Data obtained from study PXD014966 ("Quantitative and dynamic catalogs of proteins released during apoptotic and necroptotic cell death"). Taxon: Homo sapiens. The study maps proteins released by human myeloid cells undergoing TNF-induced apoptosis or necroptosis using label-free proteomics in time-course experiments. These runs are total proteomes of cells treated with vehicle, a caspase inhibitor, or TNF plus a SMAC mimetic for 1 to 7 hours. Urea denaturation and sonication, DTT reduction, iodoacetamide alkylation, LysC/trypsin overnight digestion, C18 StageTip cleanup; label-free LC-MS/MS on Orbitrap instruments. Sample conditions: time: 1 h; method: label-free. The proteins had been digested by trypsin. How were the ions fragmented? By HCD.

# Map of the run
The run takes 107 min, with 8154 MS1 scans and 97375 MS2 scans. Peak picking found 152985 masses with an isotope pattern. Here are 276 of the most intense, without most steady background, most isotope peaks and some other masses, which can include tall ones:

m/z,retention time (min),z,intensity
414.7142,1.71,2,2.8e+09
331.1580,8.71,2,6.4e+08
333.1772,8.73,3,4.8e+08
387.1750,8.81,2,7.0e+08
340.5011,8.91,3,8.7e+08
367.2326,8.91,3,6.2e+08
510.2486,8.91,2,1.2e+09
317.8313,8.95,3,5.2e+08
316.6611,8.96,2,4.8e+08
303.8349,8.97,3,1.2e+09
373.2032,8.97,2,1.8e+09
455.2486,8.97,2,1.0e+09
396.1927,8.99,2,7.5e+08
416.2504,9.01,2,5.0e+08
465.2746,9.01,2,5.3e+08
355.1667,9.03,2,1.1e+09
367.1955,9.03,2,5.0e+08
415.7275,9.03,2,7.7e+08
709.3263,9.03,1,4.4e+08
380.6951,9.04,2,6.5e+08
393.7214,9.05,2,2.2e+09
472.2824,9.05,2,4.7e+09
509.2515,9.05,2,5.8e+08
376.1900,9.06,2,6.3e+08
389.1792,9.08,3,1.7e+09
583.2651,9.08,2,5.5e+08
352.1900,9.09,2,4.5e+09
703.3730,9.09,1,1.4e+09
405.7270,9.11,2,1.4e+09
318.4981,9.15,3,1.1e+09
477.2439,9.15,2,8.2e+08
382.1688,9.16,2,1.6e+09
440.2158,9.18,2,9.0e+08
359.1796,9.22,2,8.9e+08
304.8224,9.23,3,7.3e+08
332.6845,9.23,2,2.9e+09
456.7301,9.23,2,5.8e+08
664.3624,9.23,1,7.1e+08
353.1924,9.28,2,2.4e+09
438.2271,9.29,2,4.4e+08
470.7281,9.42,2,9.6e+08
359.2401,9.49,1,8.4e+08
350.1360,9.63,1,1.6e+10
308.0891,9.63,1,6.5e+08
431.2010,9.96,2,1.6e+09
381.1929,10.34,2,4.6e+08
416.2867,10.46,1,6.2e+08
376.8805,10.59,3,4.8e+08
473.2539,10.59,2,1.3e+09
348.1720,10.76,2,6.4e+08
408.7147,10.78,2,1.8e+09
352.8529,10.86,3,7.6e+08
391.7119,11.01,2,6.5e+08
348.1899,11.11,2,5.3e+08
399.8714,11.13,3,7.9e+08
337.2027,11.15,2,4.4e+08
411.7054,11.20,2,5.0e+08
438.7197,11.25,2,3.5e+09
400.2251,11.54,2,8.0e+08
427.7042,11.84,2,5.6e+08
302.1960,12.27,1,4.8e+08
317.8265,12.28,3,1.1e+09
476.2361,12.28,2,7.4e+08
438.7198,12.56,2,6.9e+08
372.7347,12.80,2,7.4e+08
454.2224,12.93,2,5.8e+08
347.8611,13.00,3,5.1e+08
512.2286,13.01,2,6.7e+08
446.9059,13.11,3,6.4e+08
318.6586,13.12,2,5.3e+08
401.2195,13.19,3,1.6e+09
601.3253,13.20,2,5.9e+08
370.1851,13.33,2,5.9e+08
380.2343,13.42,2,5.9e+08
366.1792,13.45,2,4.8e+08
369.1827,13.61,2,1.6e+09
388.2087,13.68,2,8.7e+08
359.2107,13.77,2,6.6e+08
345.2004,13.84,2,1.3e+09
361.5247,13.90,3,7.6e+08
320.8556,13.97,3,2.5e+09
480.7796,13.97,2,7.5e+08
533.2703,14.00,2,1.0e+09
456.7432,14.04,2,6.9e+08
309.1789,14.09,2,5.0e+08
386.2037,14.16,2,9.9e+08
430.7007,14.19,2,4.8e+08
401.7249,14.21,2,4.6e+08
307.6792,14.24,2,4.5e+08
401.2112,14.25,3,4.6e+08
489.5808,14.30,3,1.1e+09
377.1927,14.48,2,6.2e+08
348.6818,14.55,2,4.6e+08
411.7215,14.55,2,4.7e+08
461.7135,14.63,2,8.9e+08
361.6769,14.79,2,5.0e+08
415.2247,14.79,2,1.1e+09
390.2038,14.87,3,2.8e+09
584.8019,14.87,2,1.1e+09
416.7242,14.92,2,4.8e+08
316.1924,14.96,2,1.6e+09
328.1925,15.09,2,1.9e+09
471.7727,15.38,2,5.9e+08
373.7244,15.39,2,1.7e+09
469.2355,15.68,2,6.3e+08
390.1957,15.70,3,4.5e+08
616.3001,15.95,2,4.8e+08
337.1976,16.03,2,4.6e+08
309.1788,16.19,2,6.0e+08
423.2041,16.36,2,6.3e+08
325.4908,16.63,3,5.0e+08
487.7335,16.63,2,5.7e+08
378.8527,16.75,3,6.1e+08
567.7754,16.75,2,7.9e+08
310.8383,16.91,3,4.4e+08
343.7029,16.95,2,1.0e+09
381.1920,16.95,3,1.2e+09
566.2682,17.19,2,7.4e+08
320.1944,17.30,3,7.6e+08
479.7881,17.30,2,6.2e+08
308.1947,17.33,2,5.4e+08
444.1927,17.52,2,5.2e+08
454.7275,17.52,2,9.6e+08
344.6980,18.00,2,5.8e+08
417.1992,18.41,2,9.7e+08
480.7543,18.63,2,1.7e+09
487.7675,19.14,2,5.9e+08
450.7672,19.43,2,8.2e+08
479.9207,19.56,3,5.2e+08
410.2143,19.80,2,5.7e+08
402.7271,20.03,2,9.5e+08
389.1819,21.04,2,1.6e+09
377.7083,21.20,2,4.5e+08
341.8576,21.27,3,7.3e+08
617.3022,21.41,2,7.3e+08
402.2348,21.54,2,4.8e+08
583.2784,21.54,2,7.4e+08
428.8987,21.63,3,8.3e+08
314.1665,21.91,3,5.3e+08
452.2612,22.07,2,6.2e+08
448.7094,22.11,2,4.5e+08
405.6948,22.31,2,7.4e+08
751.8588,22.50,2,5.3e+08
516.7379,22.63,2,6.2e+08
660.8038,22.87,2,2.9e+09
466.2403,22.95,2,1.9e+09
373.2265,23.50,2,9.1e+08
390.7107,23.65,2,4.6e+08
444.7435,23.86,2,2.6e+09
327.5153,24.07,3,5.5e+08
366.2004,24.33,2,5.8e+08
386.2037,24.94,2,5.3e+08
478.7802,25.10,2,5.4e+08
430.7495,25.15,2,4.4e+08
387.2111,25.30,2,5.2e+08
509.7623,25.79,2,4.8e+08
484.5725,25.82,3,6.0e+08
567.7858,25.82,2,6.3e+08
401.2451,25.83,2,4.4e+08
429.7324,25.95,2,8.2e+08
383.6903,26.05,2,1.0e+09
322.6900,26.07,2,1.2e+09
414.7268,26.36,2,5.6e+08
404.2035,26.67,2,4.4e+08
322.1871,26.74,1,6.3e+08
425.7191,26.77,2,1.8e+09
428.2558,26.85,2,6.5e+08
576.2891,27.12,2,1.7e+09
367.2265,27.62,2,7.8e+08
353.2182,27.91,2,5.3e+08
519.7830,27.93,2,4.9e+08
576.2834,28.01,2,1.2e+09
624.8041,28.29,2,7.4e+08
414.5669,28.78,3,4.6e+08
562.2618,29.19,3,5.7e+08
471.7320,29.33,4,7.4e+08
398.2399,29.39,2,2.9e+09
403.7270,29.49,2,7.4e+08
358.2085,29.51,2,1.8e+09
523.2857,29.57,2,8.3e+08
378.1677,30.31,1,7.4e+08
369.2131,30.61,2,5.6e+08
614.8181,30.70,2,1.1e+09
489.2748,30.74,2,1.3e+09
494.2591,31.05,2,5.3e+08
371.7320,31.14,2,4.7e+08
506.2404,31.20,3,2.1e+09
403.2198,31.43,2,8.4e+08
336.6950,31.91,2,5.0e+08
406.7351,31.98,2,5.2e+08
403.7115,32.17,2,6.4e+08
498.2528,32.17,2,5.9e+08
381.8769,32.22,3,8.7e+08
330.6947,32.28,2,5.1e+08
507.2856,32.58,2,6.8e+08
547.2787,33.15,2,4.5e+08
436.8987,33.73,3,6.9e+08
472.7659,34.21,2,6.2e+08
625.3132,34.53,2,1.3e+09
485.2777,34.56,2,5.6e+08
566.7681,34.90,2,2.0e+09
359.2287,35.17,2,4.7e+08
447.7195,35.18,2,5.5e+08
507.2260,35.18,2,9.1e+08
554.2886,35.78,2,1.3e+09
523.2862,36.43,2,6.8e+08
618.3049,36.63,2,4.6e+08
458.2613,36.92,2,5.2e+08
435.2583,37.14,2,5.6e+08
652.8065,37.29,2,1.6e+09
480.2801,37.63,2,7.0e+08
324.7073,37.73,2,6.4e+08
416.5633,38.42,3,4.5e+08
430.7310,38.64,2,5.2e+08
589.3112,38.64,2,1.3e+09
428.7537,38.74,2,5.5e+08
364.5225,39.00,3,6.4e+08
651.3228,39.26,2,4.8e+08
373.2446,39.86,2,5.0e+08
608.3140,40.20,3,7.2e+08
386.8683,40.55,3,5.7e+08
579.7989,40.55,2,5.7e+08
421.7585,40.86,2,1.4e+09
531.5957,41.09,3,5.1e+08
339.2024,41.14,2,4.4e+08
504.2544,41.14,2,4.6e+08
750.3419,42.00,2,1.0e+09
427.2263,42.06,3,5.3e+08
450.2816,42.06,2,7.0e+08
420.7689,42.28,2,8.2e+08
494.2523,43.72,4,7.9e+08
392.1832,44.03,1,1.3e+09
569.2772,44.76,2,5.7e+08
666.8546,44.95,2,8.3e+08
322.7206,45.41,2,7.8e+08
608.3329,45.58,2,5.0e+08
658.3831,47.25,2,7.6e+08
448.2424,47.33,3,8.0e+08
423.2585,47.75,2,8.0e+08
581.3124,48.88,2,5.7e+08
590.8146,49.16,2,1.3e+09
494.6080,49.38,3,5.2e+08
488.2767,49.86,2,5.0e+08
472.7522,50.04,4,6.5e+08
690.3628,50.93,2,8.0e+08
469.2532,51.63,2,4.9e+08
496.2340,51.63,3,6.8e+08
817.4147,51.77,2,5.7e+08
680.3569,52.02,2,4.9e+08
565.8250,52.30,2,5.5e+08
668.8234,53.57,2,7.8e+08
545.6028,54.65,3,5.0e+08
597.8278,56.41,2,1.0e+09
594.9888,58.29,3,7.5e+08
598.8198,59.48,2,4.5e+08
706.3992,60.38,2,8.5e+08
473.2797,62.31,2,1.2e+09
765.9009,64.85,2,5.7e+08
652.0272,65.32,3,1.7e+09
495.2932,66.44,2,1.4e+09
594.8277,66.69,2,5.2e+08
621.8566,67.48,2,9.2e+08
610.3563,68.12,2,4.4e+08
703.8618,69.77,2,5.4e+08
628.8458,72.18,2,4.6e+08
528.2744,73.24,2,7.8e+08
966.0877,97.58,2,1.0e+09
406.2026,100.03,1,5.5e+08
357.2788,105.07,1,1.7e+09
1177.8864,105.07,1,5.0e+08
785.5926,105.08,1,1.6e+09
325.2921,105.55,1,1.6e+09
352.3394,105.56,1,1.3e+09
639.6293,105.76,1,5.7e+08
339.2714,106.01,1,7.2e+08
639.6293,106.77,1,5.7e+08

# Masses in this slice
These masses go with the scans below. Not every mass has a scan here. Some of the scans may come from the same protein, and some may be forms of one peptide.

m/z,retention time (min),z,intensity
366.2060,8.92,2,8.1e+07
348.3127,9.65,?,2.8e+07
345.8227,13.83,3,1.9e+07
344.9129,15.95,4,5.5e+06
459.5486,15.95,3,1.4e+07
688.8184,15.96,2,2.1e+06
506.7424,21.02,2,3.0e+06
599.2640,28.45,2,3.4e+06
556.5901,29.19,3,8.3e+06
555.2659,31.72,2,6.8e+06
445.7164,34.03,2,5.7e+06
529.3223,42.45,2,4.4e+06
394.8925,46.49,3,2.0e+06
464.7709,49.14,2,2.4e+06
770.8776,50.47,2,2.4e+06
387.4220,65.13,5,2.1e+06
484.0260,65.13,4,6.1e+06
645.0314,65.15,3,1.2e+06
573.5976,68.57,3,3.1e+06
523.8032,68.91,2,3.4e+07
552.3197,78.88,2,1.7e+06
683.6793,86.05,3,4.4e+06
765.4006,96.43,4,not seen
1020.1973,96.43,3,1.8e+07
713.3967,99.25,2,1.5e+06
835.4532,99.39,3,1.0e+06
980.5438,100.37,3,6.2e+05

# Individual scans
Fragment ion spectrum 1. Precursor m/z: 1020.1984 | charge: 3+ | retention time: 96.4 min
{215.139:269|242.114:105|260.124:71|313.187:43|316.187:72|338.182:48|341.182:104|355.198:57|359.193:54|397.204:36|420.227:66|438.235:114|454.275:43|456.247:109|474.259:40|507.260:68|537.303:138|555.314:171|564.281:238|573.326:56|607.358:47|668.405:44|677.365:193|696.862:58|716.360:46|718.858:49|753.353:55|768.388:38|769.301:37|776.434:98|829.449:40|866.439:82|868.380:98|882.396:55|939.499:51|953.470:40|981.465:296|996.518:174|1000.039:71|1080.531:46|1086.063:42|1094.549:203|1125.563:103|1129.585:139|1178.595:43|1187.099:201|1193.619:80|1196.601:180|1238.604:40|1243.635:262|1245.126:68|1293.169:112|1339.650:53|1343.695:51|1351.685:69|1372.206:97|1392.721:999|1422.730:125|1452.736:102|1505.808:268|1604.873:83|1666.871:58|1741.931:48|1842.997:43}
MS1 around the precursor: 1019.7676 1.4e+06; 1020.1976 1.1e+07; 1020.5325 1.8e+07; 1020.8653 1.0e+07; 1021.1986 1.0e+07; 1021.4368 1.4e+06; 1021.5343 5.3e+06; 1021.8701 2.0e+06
Peaks accounted for: 420.227 [y3+] | 507.260 [y4+] | 564.281 [y5+] | 677.365 [y6+] | 776.434 [y7+] | 939.499 [y8+] | 996.518 [y9+] | 1125.563 [y10+] | 1196.601 [y11+] | 1392.721 [y13+] | 696.862 [y13++] | 1505.808 [y14+] | 1604.873 [y15+] | 1741.931 [y16+] | 1000.039 [y19++] | 1086.063 [y21++] | 1129.585 [y22++] | 1187.099 [y23++] | 1243.635 [y24++] | 1293.169 [y25++] | 1343.695 [y26++] | 1372.206 [y27++] | 1422.730 [y28++] | 215.139 [b2+] | 316.187 [b3+] | 474.259 [b5+] | 573.326 [b6+] | 1666.871 [b17+] | 1178.595 [y11-H2O+] | 355.198 [b4-H2O+] | 456.247 [b5-H2O+] | 555.314 [b6-H2O+] | 668.405 [b7-H2O+] | 718.858 [b15-H2O++] | 768.388 [b16-H2O++] | 242.114 [int. TGT-H2O] | 260.124 [int. TGT] | 338.182 [int. VTH] | 359.193 [int. TGTV]
Best hit: TLTGTVIDSGDGVTHVIPVAEGYVIGSC[+57.0215]IK 0.99
Source protein: Actin-related protein 3 (ACTR3, P61158)

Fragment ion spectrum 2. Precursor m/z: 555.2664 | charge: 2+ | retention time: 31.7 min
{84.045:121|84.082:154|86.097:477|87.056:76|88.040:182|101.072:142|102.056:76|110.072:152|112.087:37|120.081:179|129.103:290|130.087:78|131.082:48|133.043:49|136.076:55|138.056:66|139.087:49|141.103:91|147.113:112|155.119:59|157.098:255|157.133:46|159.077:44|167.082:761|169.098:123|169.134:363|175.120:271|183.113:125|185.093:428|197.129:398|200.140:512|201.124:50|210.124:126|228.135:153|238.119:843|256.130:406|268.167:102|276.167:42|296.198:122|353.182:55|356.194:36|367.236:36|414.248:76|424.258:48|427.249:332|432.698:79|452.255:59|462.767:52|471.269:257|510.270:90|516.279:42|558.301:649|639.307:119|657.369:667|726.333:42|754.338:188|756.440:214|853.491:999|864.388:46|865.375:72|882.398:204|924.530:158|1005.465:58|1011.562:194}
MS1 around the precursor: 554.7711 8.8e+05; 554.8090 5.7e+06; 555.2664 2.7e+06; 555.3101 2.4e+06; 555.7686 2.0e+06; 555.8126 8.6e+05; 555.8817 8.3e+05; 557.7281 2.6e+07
Peaks accounted for: 175.120 [y1+] | 276.167 [y2+] | 510.270 [y4+] | 639.307 [y5+] | 754.338 [y6+] | 882.398 [y7+] | 228.135 [b2+] | 356.194 [b3+] | 864.388 [y7-H2O+] | 865.375 [y7-NH3+] | 432.698 [y7-H2O++] | 210.124 [b2-H2O+] | 87.056 [a1+] | 200.140 [a2+] | 84.045 [E-H2O immonium] | 86.097 [L/I immonium] | 88.040 [D immonium] | 101.072 [Q immonium] | 102.056 [E immonium] | 112.087 [R-NH3 immonium] | 120.081 [F immonium]
Best hit: NLQDESFTR 0.90
Source protein: Prohibitin-2 (PHB2, Q99623)

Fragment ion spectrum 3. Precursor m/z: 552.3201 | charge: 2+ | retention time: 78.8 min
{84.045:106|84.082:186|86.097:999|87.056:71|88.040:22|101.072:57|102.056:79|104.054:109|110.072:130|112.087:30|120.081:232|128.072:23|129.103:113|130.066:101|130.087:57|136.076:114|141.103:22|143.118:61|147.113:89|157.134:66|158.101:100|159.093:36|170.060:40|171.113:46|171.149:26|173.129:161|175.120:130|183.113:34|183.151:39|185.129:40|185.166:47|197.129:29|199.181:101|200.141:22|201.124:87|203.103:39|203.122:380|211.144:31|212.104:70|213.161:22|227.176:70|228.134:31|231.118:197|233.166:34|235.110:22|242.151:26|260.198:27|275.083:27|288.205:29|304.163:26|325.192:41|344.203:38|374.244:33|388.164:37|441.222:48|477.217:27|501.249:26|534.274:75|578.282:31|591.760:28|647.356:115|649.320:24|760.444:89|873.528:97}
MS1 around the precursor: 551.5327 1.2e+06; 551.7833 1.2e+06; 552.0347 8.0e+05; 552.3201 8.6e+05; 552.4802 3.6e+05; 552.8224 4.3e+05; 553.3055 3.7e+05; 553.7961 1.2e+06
Peaks accounted for: 147.113 [y1+] | 260.198 [y2+] | 374.244 [y3+] | 534.274 [y4+] | 647.356 [y5+] | 760.444 [y6+] | 873.528 [y7+] | 231.118 [b2+] | 344.203 [b3+] | 129.103 [y1-H2O+] | 130.087 [y1-NH3+] | 203.122 [a2+] | 185.166 [int. VI-CO] | 199.181 [int. IL-CO] | 200.141 [int. NL-CO] | 213.161 [int. VI] | 227.176 [int. IL] | 228.134 [int. NL] | 275.083 [int. C[+57.0215]N] | 388.164 [int. LC[+57.0215]N] | 501.249 [int. LLC[+57.0215]N] | 84.082 [K-NH3 immonium] | 86.097 [L/I immonium] | 87.056 [N immonium] | 104.054 [M immonium]
Best hit: MVILLC[+57.0215]NLK 0.99
Source protein: Aminoacyl tRNA synthase complex-interacting multifunctional protein 1 (AIMP1, Q12904)

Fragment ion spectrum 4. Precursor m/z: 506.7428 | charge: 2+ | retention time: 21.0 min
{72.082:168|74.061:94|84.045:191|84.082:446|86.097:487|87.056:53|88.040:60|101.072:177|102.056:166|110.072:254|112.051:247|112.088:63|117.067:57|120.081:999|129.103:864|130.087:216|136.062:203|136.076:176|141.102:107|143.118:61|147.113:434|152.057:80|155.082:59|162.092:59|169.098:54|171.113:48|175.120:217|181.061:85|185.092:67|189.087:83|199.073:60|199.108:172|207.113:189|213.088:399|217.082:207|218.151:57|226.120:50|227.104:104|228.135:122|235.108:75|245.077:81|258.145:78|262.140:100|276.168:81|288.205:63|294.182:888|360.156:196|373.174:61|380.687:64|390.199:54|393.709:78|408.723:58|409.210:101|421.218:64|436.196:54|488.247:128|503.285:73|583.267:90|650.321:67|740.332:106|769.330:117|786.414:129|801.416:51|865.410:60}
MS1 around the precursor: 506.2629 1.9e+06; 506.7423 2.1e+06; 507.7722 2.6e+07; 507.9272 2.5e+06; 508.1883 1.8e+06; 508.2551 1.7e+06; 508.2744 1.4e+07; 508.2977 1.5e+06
Peaks accounted for: 147.113 [y1+] | 262.140 [y2+] | 390.199 [y3+] | 503.285 [y4+] | 650.321 [y5+] | 865.410 [y7+] | 235.108 [b2+] | 129.103 [y1-H2O+] | 130.087 [y1-NH3+] | 373.174 [y3-NH3+] | 380.687 [y6-H2O++] | 801.416 [y7-CH4SO+] | 207.113 [a2+] | 84.045 [Q-NH3 immonium] | 84.082 [K-NH3 immonium] | 86.097 [L/I immonium] | 88.040 [D immonium] | 101.072 [Q immonium] | 120.081 [F immonium]
Best hit: FSQM[+15.9949]LQDK 0.98
Source protein: Coiled-coil domain-containing protein 86 (CCDC86, Q9H6F5)

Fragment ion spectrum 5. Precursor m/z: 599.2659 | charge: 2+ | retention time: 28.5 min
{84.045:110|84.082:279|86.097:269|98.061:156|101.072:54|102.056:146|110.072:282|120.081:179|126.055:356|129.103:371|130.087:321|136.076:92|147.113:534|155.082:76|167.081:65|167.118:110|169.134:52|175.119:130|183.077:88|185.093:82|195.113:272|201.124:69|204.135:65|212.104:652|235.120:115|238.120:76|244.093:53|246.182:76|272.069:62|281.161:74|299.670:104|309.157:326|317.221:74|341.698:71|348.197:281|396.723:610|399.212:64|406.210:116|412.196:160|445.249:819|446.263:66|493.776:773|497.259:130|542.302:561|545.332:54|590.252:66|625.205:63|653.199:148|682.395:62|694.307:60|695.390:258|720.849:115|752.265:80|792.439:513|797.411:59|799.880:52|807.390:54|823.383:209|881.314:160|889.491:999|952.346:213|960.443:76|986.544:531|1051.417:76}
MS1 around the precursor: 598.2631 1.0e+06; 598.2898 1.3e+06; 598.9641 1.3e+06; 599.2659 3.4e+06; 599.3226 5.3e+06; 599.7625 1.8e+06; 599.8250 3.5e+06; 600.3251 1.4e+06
Peaks accounted for: 147.113 [y1+] | 246.182 [y2+] | 317.221 [y3+] | 446.263 [y4+] | 545.332 [y5+] | 682.395 [y6+] | 341.698 [y6++] | 797.411 [y7+] | 399.212 [y7++] | 272.069 [b3+] | 653.199 [b6+] | 752.265 [b7+] | 881.314 [b8+] | 952.346 [b9+] | 1051.417 [b10+] | 129.103 [y1-H2O+] | 130.087 [y1-NH3+] | 625.205 [a6+] | 590.252 [p-H2O++] | 84.045 [E-H2O immonium] | 84.082 [K-NH3 immonium] | 102.056 [E immonium] | 110.072 [H immonium]
Best hit: C[+39.9949]GAEDHVEAVK 0.70
Source protein: Alanyl-tRNA editing protein Aarsd1 (AARSD1, Q9BTE6), if the peptide is right

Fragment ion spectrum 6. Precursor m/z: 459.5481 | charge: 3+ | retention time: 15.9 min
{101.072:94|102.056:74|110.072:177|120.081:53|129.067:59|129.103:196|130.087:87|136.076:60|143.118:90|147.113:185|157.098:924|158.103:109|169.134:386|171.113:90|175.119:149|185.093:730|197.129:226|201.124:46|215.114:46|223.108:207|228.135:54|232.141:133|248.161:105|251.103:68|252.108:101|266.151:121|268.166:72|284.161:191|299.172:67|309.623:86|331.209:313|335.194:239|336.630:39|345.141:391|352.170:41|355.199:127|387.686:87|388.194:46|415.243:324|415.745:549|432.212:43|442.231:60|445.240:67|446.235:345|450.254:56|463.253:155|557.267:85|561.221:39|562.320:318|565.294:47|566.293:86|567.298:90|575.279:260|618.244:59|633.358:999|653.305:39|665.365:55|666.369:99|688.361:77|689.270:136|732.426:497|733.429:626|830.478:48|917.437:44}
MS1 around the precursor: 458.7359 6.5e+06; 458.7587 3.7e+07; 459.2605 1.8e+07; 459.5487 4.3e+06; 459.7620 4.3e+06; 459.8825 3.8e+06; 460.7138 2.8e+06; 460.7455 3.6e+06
Peaks accounted for: 175.119 [y1+] | 232.141 [y2+] | 331.209 [y3+] | 446.235 [y4+] | 575.279 [y5+] | 688.361 [y6+] | 917.437 [y8+] | 653.305 [y12++] | 129.067 [b2+] | 689.270 [b7+] | 345.141 [b7++] | 215.114 [y2-NH3+] | 557.267 [y5-H2O+] | 336.630 [b7-NH3++] | 101.072 [a2+] | 252.108 [int. GGH] | 102.056 [E immonium] | 110.072 [H immonium]
Best hit: AGGHHNDLEDVGR 0.99
Source protein: Alanine--tRNA ligase, mitochondrial (AARS2, Q5JTZ9)
Probably co-isolated: SPVAVQSTK [z=2] - 147.113 [y1+] | 185.093 [b2+] | 248.161 [y2+] | 284.161 [b3+] | 335.194 [y3+] | 355.199 [b4+] | 463.253 [y4+] | 562.320 [y5+] | 633.358 [y6+] | 732.426 [y7+]

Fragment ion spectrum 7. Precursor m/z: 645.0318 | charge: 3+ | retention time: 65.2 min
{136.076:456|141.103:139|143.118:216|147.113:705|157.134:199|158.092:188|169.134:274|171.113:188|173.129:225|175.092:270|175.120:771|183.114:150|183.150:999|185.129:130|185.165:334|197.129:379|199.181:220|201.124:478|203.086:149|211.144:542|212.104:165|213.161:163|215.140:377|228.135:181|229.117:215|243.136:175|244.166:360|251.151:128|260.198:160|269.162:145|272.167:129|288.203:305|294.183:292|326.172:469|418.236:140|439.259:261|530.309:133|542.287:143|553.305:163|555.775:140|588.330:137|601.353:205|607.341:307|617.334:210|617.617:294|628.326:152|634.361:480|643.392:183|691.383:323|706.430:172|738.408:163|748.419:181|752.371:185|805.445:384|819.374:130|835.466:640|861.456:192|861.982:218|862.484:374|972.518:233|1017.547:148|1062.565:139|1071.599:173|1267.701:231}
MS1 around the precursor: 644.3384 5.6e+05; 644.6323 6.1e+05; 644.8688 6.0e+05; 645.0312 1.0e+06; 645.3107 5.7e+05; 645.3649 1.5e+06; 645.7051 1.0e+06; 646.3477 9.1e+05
Peaks accounted for: 147.113 [y1+] | 294.183 [y2+] | 601.353 [y5+] | 738.408 [y6+] | 835.466 [y7+] | 418.236 [y7++] | 972.518 [y8+] | 1071.599 [y9+] | 1267.701 [y11+] | 634.361 [y11++] | 691.383 [y12++] | 805.445 [y14++] | 861.982 [y15++] | 607.341 [y16+++] | 211.144 [b2+] | 439.259 [b4+] | 183.150 [a2+] | 326.172 [int. PLD] | 530.309 [int. PVVHP] | 542.287 [int. PHGHI] | 553.305 [int. PLDIN] | 862.484 [y15++ iso1]
Best hit: LPLDINPVVHPHGHIFK 0.99
Source protein: Tubulin--tyrosine ligase-like protein 12 (TTLL12, Q14166)

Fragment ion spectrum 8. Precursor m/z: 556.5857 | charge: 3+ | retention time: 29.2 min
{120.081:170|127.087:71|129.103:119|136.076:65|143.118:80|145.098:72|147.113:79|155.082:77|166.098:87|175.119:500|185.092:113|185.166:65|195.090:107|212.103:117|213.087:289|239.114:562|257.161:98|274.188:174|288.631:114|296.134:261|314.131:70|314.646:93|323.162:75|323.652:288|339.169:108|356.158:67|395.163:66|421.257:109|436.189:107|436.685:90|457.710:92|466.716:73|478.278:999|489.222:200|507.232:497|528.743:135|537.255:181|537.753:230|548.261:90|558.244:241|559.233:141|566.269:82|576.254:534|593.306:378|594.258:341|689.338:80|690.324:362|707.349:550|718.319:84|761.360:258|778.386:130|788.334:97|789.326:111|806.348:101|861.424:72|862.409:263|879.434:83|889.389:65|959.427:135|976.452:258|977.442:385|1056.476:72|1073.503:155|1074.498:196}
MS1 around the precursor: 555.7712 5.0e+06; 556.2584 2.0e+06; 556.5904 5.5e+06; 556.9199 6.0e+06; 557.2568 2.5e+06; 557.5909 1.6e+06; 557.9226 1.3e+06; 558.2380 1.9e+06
Peaks accounted for: 175.119 [y1+] | 507.232 [y4+] | 594.258 [y5+] | 889.389 [b7+] | 1074.498 [b9+] | 537.753 [b9++] | 489.222 [y4-H2O+] | 576.254 [y5-H2O+] | 288.631 [y5-H2O++] | 436.685 [b7-NH3++] | 1056.476 [b9-H2O+] | 528.743 [b9-H2O++] | 136.076 [Y immonium]
Best hit: M[+15.9949]SPTRYHANSM[+15.9949]GQR 0.85
Source protein: Homeobox-containing protein 1 (HMBOX1, Q6NT76)

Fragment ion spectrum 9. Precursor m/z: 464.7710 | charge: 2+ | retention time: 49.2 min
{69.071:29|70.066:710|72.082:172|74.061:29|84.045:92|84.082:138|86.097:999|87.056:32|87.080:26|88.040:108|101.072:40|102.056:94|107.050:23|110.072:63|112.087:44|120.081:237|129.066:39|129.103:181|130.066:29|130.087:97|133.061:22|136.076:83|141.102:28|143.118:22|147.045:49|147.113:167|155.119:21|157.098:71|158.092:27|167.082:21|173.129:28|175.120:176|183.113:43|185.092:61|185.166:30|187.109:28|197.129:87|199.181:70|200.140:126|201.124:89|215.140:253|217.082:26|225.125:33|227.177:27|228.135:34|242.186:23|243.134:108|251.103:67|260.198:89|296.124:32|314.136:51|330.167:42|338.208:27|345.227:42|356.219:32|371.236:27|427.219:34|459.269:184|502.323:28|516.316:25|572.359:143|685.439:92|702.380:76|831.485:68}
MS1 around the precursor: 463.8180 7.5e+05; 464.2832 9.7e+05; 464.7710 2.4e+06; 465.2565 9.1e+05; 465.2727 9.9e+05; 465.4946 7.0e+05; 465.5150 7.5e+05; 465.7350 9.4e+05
Peaks accounted for: 147.113 [y1+] | 260.198 [y2+] | 502.323 [y4+] | 831.485 [y7+] | 185.092 [b2+] | 314.136 [b3+] | 427.219 [b4+] | 129.103 [y1-H2O+] | 130.087 [y1-NH3+] | 242.186 [y2-H2O+] | 167.082 [b2-H2O+] | 296.124 [b3-H2O+] | 157.098 [a2+] | 199.181 [int. IL-CO] | 215.140 [int. EI-CO] | 217.082 [int. SE] | 225.125 [int. EI-H2O] | 227.177 [int. IL] | 243.134 [int. EI] | 330.167 [int. SEI] | 338.208 [int. EIL-H2O] | 356.219 [int. EIL] | 70.066 [P immonium] | 84.045 [E-H2O immonium] | 84.082 [K-NH3 immonium] | 86.097 [L/I immonium] | 102.056 [E immonium]
Best hit: PSEILEIK 0.85
Source protein: Protein-L-histidine N-pros-methyltransferase (METTL9, Q9H1A3)

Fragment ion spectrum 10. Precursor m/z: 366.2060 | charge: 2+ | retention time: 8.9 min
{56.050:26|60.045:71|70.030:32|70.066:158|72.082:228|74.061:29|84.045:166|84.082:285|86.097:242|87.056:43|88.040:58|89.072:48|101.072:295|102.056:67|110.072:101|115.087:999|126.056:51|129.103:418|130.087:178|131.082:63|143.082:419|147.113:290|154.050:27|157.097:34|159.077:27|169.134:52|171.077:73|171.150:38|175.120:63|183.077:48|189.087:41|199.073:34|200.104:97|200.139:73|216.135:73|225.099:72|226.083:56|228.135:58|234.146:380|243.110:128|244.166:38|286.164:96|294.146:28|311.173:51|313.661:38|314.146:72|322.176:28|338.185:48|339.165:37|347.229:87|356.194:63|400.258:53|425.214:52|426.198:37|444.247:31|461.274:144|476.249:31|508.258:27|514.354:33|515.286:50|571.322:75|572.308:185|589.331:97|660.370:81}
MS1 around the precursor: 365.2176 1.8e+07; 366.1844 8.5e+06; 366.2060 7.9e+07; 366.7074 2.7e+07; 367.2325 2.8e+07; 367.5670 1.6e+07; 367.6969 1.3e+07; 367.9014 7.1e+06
Peaks accounted for: 147.113 [y1+] | 234.146 [y2+] | 347.229 [y3+] | 461.274 [y4+] | 589.331 [y5+] | 660.370 [y6+] | 143.082 [b2+] | 129.103 [y1-H2O+] | 130.087 [y1-NH3+] | 216.135 [y2-H2O+] | 444.247 [y4-NH3+] | 571.322 [y5-H2O+] | 572.308 [y5-NH3+] | 286.164 [y5-H2O++] | 322.176 [y6-NH3++] | 115.087 [a2+] | 200.104 [int. AQ] | 200.139 [int. NI-CO] | 228.135 [int. NI] | 243.110 [int. QN] | 314.146 [int. AQN] | 356.194 [int. QNI] | 60.045 [S immonium] | 84.045 [Q-NH3 immonium] | 84.082 [K-NH3 immonium] | 86.097 [L/I immonium] | 87.056 [N immonium] | 101.072 [Q immonium]
Best hit: AAQNISK 0.99
Source protein: Prohibitin-2 (PHB2, Q99623)

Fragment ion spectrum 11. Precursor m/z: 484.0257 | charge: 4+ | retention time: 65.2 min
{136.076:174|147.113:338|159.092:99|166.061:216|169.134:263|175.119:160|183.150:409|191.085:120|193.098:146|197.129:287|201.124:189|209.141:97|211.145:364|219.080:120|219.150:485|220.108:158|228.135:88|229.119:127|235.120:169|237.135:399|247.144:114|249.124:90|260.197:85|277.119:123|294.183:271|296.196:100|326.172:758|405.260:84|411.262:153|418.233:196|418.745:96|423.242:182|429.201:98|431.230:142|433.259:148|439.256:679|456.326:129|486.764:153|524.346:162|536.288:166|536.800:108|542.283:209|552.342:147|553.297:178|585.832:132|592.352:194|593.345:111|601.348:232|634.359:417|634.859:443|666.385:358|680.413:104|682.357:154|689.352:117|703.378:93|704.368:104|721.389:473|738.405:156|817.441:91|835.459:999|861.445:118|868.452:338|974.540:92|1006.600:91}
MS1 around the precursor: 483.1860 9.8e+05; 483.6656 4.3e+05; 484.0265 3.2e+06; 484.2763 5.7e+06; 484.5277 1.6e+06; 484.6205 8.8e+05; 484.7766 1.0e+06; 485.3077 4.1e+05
Same neutral mass as scan 7, at another charge and at about the same time. Shared peaks include that scan's b4+, y1+, y2+, y5+, y6+, y7+, y7++ and y11++.
Peaks accounted for: 147.113 [y1+] | 294.183 [y2+] | 601.348 [y5+] | 201.124 [y5+++] | 738.405 [y6+] | 835.459 [y7+] | 418.233 [y7++] | 486.764 [y8++] | 585.832 [y10++] | 634.359 [y11++] | 423.242 [y11+++] | 211.145 [b2+] | 439.256 [b4+] | 552.342 [b5+] | 666.385 [b6+] | 183.150 [a2+] | 411.262 [a4+] | 524.346 [a5+] | 169.134 [int. PV-CO] | 197.129 [int. PV] | 209.141 [int. VH-CO] | 228.135 [int. IN] | 229.119 [int. LD] | 235.120 [int. HP] | 237.135 [int. VH] | 296.196 [int. PVV] | 326.172 [int. PLD] | 429.201 [int. HPHG] | 433.259 [int. PVVH] | 542.283 [int. PHGHI] | 553.297 [int. PLDIN] | 689.352 [int. PHGHIF] | 634.859 [y11++ iso1]
Best hit: LPLDINPVVHPHGHIFK 0.99
Source protein: Tubulin--tyrosine ligase-like protein 12 (TTLL12, Q14166)

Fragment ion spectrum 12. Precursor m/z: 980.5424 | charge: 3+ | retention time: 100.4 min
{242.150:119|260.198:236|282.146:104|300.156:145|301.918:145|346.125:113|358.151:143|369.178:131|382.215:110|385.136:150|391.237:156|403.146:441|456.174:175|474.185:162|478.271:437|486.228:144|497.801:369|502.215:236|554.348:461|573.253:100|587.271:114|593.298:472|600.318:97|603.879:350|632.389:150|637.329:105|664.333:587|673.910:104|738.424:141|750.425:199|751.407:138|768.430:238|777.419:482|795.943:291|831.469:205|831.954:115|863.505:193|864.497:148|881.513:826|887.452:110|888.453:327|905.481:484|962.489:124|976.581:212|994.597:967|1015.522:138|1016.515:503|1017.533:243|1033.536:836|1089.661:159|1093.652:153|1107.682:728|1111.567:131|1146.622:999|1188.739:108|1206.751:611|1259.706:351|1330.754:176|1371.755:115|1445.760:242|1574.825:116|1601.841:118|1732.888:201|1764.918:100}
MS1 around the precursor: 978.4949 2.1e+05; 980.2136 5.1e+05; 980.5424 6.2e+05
Peaks accounted for: 260.198 [y2+] | 391.237 [y3+] | 478.271 [y4+] | 593.298 [y5+] | 664.333 [y6+] | 777.419 [y7+] | 905.481 [y8+] | 1033.536 [y9+] | 1146.622 [y10+] | 1259.706 [y11+] | 1330.754 [y12+] | 1445.760 [y13+] | 1574.825 [y14+] | 1732.888 [y16+] | 768.430 [b8+] | 881.513 [b9+] | 994.597 [b10+] | 1107.682 [b11+] | 1206.751 [b12+] | 888.453 [y8-NH3+] | 1015.522 [y9-H2O+] | 1016.515 [y9-NH3+] | 750.425 [b8-H2O+] | 751.407 [b8-NH3+] | 863.505 [b9-H2O+] | 976.581 [b10-H2O+] | 1089.661 [b11-H2O+] | 1188.739 [b12-H2O+] | 242.150 [int. LQ] | 300.156 [int. DAL] | 346.125 [int. TED] | 403.146 [int. GTED]
Best hit: LPGLNTATILLVGTEDALLQQLADSMLK at M+1 0.99
Source protein: Centromere protein M (CENPM, Q9NSP4)

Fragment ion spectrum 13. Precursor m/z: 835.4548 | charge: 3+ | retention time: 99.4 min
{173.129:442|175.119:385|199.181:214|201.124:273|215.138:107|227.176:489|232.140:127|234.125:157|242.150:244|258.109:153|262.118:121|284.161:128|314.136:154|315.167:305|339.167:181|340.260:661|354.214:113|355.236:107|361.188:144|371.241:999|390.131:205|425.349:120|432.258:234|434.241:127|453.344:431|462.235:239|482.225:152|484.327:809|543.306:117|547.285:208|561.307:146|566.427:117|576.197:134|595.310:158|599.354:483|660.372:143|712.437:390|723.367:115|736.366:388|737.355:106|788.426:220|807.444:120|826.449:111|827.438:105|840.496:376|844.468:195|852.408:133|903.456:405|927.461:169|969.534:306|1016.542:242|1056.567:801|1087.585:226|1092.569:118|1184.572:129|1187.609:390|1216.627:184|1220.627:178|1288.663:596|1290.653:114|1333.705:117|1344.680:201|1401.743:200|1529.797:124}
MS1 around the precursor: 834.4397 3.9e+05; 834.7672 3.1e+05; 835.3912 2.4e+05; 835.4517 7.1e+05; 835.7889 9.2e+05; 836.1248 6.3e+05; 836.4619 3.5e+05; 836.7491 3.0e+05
Peaks accounted for: 175.119 [y1+] | 371.241 [y3+] | 484.327 [y4+] | 599.354 [y5+] | 712.437 [y6+] | 840.496 [y7+] | 969.534 [y8+] | 1056.567 [y9+] | 1187.609 [y10+] | 1288.663 [y11+] | 1401.743 [y12+] | 1529.797 [y13+] | 201.124 [b2+] | 315.167 [b3+] | 462.235 [b4+] | 561.307 [b5+] | 354.214 [y3-NH3+] | 844.468 [b8-H2O+] | 173.129 [a2+] | 434.241 [a4+] | 199.181 [int. LL-CO] | 215.138 [int. TL] | 227.176 [int. LL] | 234.125 [int. NF-CO] | 242.150 [int. LQ] | 258.109 [int. EQ] | 262.118 [int. NF] | 355.236 [int. LLQ] | 361.188 [int. NFV]
Best hit: SLNFVSTLLQITMSEQLDLPVR 0.99
Source protein: Importin-7 (IPO7, O95373)

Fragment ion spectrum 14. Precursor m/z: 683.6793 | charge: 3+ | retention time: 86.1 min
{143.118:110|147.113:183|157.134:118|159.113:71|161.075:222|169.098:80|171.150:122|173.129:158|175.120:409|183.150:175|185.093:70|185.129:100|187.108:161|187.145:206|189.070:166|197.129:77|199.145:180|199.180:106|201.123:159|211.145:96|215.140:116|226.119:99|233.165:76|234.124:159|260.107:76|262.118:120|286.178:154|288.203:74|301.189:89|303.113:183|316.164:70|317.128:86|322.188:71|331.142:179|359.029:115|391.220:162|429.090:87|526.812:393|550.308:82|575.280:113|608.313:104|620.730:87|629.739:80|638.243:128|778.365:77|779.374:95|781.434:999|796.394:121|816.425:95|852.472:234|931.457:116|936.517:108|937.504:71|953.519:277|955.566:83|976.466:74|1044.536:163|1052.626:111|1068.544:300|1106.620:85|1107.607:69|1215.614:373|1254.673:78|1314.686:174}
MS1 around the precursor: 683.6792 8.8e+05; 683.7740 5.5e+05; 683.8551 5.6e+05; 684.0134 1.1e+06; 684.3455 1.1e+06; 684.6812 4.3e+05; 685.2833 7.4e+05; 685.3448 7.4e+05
Peaks accounted for: 175.120 [y1+] | 288.203 [y2+] | 781.434 [y7+] | 391.220 [y7++] | 852.472 [y8+] | 953.519 [y9+] | 1068.544 [y10+] | 1215.614 [y11+] | 608.313 [y11++] | 1314.686 [y12+] | 189.070 [b2+] | 303.113 [b3+] | 161.075 [a2+] | 286.178 [int. SVV]
Best hit: GMNFSVVVFDTAPTGHTLR 0.99
Source protein: ATPase GET3 (GET3, O43681)

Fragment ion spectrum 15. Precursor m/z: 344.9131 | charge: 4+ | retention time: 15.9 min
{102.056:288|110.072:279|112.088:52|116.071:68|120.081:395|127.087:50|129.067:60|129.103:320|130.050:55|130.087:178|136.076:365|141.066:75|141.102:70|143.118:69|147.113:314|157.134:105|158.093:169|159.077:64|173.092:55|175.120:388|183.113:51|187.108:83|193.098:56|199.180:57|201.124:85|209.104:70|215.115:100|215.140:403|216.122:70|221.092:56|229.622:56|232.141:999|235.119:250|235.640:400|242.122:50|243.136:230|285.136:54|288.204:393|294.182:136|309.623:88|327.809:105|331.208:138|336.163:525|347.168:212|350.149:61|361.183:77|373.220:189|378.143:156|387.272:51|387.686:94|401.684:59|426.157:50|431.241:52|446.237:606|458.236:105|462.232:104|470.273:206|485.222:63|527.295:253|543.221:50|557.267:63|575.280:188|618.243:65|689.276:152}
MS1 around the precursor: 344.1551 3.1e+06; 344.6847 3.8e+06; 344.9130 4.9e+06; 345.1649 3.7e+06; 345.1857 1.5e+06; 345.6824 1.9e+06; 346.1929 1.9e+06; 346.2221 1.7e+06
Same neutral mass as scan 6, at another charge and at about the same time. Shared peaks include scan 6's b2+, b7+, y1+, y2+, y3+, y4+ and y5+.
Peaks accounted for: 175.120 [y1+] | 232.141 [y2+] | 331.208 [y3+] | 446.237 [y4+] | 575.280 [y5+] | 129.067 [b2+] | 689.276 [b7+] | 401.684 [b8++] | 215.115 [y2-NH3+] | 557.267 [y5-H2O+] | 158.093 [a3+] | 102.056 [E immonium] | 110.072 [H immonium] | 112.088 [R-NH3 immonium]
Best hit: AGGHHNDLEDVGR 0.99
Source protein: Alanine--tRNA ligase, mitochondrial (AARS2, Q5JTZ9)

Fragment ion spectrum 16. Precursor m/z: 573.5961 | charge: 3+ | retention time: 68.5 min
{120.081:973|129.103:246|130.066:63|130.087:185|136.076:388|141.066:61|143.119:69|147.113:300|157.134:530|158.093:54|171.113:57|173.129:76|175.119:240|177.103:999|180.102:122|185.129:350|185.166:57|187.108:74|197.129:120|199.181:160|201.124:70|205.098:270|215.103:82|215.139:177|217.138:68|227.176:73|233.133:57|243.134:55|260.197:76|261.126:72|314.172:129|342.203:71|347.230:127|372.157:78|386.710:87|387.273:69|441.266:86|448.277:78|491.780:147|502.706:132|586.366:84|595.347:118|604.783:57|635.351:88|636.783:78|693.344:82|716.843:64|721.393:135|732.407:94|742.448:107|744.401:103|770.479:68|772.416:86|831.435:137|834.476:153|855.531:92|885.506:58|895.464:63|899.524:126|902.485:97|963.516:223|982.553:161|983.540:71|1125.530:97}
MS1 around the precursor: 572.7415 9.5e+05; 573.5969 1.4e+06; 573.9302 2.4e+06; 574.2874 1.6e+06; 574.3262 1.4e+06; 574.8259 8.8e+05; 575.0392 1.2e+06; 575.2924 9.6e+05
Peaks accounted for: 147.113 [y1+] | 260.197 [y2+] | 347.230 [y3+] | 448.277 [y4+] | 595.347 [y5+] | 732.407 [y6+] | 895.464 [y7+] | 1125.530 [y9+] | 636.783 [y10++] | 205.098 [b2+] | 129.103 [y1-H2O+] | 130.087 [y1-NH3+] | 604.783 [y10-CH4SO++] | 177.103 [a2+] | 173.129 [int. SI-CO] | 201.124 [int. SI] | 215.139 [int. EL-CO] | 233.133 [int. LM[+15.9949]-CO] | 243.134 [int. EL] | 261.126 [int. LM[+15.9949]] | 120.081 [F immonium] | 136.076 [Y immonium]
Best hit: GFELM[+15.9949]DDYHFTSIK 0.99
Source protein: Myeloid cell nuclear differentiation antigen (MNDA, P41218)
Probably co-isolated: ALELNM[+15.9949]LSLK [z=2] - 185.129 [b2+] | 314.172 [b3+] | 721.393 [y6+] | 834.476 [y7+] | 963.516 [y8+]

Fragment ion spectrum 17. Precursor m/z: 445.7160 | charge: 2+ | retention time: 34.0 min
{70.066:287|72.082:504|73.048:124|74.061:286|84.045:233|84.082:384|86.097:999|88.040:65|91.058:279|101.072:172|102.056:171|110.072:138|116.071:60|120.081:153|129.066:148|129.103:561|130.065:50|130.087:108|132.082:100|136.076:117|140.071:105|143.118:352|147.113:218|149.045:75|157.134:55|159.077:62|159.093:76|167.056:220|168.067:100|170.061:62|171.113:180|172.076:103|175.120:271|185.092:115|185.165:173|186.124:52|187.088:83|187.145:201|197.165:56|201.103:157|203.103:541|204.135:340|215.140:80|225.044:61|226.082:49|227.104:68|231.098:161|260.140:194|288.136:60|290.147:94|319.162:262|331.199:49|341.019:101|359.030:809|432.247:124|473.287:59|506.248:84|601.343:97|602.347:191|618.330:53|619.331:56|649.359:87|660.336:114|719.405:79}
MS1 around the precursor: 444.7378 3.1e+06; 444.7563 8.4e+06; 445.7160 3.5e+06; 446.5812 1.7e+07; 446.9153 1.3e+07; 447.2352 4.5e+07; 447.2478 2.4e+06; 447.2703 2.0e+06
Peaks accounted for: no assignments
Best hit: unknown

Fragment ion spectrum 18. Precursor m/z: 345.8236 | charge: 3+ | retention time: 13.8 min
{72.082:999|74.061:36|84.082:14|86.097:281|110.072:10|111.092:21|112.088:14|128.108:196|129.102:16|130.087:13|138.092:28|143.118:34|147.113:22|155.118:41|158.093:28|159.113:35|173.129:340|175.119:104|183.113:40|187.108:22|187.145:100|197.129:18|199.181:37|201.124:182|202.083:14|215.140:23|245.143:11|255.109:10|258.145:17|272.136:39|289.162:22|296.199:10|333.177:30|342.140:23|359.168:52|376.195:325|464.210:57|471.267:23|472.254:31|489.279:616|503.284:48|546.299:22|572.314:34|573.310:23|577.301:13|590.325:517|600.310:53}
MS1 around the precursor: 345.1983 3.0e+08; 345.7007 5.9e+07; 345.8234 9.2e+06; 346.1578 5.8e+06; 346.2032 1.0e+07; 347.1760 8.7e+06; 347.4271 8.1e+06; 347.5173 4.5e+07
Peaks accounted for: 147.113 [y1+] | 74.061 [y1++] | 129.102 [y1-H2O+] | 130.087 [y1-NH3+] | 258.145 [y2-H2O+] | 143.118 [a2+] | 84.082 [K-NH3 immonium] | 86.097 [L/I immonium] | 110.072 [H immonium]
Best hit: GIC[+57.0215]EYHEK 0.55
Source protein: Protein SGT1 homolog (SUGT1, Q9Y2Z0), if the peptide is right

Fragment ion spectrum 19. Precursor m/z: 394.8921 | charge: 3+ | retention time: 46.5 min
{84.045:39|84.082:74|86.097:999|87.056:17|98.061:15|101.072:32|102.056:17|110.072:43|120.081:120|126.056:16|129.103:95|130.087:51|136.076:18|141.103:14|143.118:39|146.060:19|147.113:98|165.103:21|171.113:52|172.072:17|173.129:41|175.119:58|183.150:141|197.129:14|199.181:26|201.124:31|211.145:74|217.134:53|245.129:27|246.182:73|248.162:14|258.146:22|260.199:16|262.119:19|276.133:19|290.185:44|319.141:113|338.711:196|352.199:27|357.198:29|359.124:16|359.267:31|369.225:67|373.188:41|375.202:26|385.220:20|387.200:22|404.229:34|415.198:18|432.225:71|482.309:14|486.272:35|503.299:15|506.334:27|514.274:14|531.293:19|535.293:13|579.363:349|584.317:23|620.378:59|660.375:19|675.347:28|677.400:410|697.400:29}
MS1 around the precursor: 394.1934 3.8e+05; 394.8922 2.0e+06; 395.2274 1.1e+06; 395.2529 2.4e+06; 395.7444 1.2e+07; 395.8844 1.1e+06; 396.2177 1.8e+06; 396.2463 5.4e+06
Peaks accounted for: 147.113 [y1+] | 248.162 [y2+] | 385.220 [y3+] | 584.317 [y5+] | 697.400 [y6+] | 535.293 [y9++] | 357.198 [y9+++] | 211.145 [b2+] | 486.272 [b4+] | 129.103 [y1-H2O+] | 130.087 [y1-NH3+] | 404.229 [y7-H2O++] | 183.150 [a2+] | 217.134 [int. PF-CO] | 245.129 [int. PF] | 276.133 [int. FQ] | 373.188 [int. PFQ] | 84.045 [Q-NH3 immonium] | 84.082 [K-NH3 immonium] | 86.097 [L/I immonium] | 101.072 [Q immonium] | 110.072 [H immonium] | 120.081 [F immonium]
Best hit: LPFQLAQHTK 0.99
Source protein: Zinc finger protein 654 (ZNF654, Q8IZM8)
Probably co-isolated: IGNFIVK [z=2] - 171.113 [b2+] | 246.182 [y2+] | 359.267 [y3+] | 432.225 [b4+] | 506.334 [y4+] | 620.378 [y5+] | 677.400 [y6+]

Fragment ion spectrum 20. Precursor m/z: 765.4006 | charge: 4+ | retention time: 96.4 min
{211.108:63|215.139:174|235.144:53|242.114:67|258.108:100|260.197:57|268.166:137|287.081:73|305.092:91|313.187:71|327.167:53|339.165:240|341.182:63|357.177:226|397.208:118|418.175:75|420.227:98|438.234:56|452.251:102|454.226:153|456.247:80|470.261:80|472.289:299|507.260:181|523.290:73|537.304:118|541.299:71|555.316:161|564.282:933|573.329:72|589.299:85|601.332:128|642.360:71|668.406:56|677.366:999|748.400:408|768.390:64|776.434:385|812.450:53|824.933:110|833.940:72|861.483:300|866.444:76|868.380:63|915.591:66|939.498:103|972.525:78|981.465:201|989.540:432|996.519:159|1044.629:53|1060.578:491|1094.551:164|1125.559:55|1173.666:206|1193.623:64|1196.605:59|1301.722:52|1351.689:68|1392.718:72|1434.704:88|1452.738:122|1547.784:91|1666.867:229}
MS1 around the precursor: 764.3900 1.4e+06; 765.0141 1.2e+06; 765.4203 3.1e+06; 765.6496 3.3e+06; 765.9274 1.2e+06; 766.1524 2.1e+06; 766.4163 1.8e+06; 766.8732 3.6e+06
Same neutral mass as scan 1, at another charge and at about the same time. Recurring here: that scan's y5+, y6+, y7+, y8+, y9+, y10+, y11+ and y13+.
Peaks accounted for: 260.197 [y2+] | 420.227 [y3+] | 507.260 [y4+] | 564.282 [y5+] | 677.366 [y6+] | 776.434 [y7+] | 939.498 [y8+] | 996.519 [y9+] | 1125.559 [y10+] | 1196.605 [y11+] | 1392.718 [y13+] | 215.139 [b2+] | 573.329 [b6+] | 1666.867 [b17+] | 833.940 [b17++] | 456.247 [b5-H2O+] | 555.316 [b6-H2O+] | 768.390 [b16-H2O++] | 824.933 [b17-H2O++] | 258.108 [int. AEG] | 268.166 [int. PVA] | 287.081 [int. GSC[+57.0215]-H2O] | 305.092 [int. GSC[+57.0215]] | 357.177 [int. VAEG] | 397.208 [int. PVAE] | 418.175 [int. IGSC[+57.0215]]
Best hit: TLTGTVIDSGDGVTHVIPVAEGYVIGSC[+57.0215]IK 0.90
Source protein: Actin-related protein 3 (ACTR3, P61158)

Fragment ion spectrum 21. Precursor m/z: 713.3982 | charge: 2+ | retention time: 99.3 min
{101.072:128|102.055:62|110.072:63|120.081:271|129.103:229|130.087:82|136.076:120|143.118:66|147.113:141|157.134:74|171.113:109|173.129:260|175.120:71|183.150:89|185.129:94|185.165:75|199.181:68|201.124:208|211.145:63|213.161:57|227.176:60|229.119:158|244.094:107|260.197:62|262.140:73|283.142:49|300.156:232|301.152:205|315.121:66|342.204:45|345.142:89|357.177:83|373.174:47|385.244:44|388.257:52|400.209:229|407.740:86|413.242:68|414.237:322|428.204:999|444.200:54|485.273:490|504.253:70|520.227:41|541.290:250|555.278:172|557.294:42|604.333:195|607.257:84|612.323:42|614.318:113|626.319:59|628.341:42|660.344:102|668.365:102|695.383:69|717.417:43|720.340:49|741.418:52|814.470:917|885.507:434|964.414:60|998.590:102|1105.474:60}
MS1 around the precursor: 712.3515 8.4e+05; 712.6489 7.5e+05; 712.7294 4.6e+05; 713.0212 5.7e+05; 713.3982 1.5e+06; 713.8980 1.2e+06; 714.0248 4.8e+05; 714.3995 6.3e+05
Peaks accounted for: no assignments
Best hit: unassigned
Some peaks fit a peptide that may have been co-isolated: SLQDIIAILGM[+15.9949]DELSEEDK [z=3] - 147.113 [y1+] | 201.124 [b2+] | 262.140 [y2+] | 520.227 [y4+] | 557.294 [b5+] | 607.257 [y5+] | 720.340 [y6+] | 741.418 [b7+] | 964.414 [y8+]

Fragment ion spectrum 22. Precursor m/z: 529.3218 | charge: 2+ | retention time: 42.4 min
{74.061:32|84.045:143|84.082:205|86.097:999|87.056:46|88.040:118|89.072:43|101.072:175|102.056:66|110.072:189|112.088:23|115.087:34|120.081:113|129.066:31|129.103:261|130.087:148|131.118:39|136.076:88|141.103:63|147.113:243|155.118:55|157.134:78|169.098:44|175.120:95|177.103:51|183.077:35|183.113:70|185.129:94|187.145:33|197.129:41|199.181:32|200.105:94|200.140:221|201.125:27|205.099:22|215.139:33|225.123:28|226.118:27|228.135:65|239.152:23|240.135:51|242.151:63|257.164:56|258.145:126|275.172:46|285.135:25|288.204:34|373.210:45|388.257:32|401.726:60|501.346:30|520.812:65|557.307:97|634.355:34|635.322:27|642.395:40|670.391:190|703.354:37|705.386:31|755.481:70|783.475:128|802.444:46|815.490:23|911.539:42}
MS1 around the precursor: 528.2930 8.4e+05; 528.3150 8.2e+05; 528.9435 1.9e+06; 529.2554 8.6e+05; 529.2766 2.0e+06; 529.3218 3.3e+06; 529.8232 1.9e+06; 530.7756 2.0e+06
Peaks accounted for: 147.113 [y1+] | 275.172 [y2+] | 388.257 [y3+] | 501.346 [y4+] | 557.307 [b5+] | 670.391 [b6+] | 783.475 [b7+] | 911.539 [b8+] | 129.103 [y1-H2O+] | 130.087 [y1-NH3+] | 257.164 [y2-H2O+] | 258.145 [y2-NH3+] | 642.395 [a6+] | 755.481 [a7+] | 520.812 [p-NH3++] | 74.061 [T immonium] | 84.045 [Q-NH3 immonium] | 84.082 [K-NH3 immonium] | 86.097 [L/I immonium] | 88.040 [D immonium] | 101.072 [Q immonium] | 112.088 [R-NH3 immonium]
Best hit: RDTLALLQK 0.99
Source protein: Coiled-coil domain-containing protein 86 (CCDC86, Q9H6F5)

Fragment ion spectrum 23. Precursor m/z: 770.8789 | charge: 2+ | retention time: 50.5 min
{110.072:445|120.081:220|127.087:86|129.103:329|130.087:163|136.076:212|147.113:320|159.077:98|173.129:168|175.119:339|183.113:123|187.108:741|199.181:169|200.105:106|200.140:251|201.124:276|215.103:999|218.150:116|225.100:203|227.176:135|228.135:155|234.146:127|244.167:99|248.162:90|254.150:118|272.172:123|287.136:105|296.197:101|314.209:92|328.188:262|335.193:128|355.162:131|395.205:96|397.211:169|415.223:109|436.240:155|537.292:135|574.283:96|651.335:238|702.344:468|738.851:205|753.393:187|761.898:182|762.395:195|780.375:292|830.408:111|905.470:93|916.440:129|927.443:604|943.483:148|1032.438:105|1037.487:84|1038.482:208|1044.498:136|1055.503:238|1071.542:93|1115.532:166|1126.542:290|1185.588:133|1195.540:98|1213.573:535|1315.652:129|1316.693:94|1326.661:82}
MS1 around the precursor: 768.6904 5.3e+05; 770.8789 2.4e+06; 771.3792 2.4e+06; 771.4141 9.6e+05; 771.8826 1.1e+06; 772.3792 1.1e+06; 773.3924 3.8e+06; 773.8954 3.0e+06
Peaks accounted for: 147.113 [y1+] | 234.146 [y2+] | 335.193 [y3+] | 436.240 [y4+] | 537.292 [y5+] | 651.335 [y6+] | 780.375 [y7+] | 927.443 [y8+] | 1055.503 [y9+] | 1126.542 [y10+] | 1213.573 [y11+] | 1326.661 [y12+] | 215.103 [b2+] | 328.188 [b3+] | 415.223 [b4+] | 129.103 [y1-H2O+] | 130.087 [y1-NH3+] | 1037.487 [y9-H2O+] | 1038.482 [y9-NH3+] | 397.211 [b4-H2O+] | 187.108 [a2+] | 159.077 [int. SA] | 173.129 [int. IS-CO] | 183.113 [int. IS-H2O] | 200.105 [int. AQ] | 201.124 [int. IS] | 287.136 [int. SAQ] | 120.081 [F immonium]
Best hit: DVISAQFENTTTSK 0.99
Source protein: Zinc finger MYM-type protein 4 (ZMYM4, Q5VZL5)

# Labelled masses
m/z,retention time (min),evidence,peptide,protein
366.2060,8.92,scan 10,AAQNISK,PHB2
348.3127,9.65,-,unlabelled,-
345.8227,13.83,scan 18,GIC[+57.0215]EYHEK (uncertain),"SUGT1, if the peptide is right"
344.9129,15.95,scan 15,AGGHHNDLEDVGR,AARS2
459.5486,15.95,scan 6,AGGHHNDLEDVGR,AARS2
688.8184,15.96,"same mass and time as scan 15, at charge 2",AGGHHNDLEDVGR,AARS2
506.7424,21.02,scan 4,FSQM[+15.9949]LQDK,CCDC86
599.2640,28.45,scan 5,C[+39.9949]GAEDHVEAVK (uncertain),"AARSD1, if the peptide is right"
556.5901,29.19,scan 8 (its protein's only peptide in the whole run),M[+15.9949]SPTRYHANSM[+15.9949]GQR,HMBOX1 (rests on one peptide)
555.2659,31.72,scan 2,NLQDESFTR,PHB2
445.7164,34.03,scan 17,unlabelled,-
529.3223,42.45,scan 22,RDTLALLQK,CCDC86
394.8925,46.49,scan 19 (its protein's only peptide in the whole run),LPFQLAQHTK,ZNF654 (rests on one peptide)
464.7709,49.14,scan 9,PSEILEIK,METTL9
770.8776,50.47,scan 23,DVISAQFENTTTSK,ZMYM4
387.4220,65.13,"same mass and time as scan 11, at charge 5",LPLDINPVVHPHGHIFK,TTLL12
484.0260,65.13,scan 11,LPLDINPVVHPHGHIFK,TTLL12
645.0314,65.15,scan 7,LPLDINPVVHPHGHIFK,TTLL12
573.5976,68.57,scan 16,GFELM[+15.9949]DDYHFTSIK,MNDA
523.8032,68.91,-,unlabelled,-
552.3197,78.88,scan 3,MVILLC[+57.0215]NLK,AIMP1
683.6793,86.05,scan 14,GMNFSVVVFDTAPTGHTLR,GET3
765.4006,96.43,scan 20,TLTGTVIDSGDGVTHVIPVAEGYVIGSC[+57.0215]IK,ACTR3
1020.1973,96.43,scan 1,TLTGTVIDSGDGVTHVIPVAEGYVIGSC[+57.0215]IK,ACTR3
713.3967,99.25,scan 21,unlabelled,-
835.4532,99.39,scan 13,SLNFVSTLLQITMSEQLDLPVR,IPO7
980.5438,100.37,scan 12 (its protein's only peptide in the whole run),LPGLNTATILLVGTEDALLQQLADSMLK at M+1,CENPM (rests on one peptide)

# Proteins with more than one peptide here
- Scans 2 and 10: 2 peptides of Prohibitin-2 (PHB2, Q99623). These scans cover residues 256-262 and 281-289 of its 299 residues.
- Scans 4 and 22: 2 peptides of Coiled-coil domain-containing protein 86 (CCDC86, Q9H6F5). These scans cover residues 254-261 and 342-350 of its 360 residues.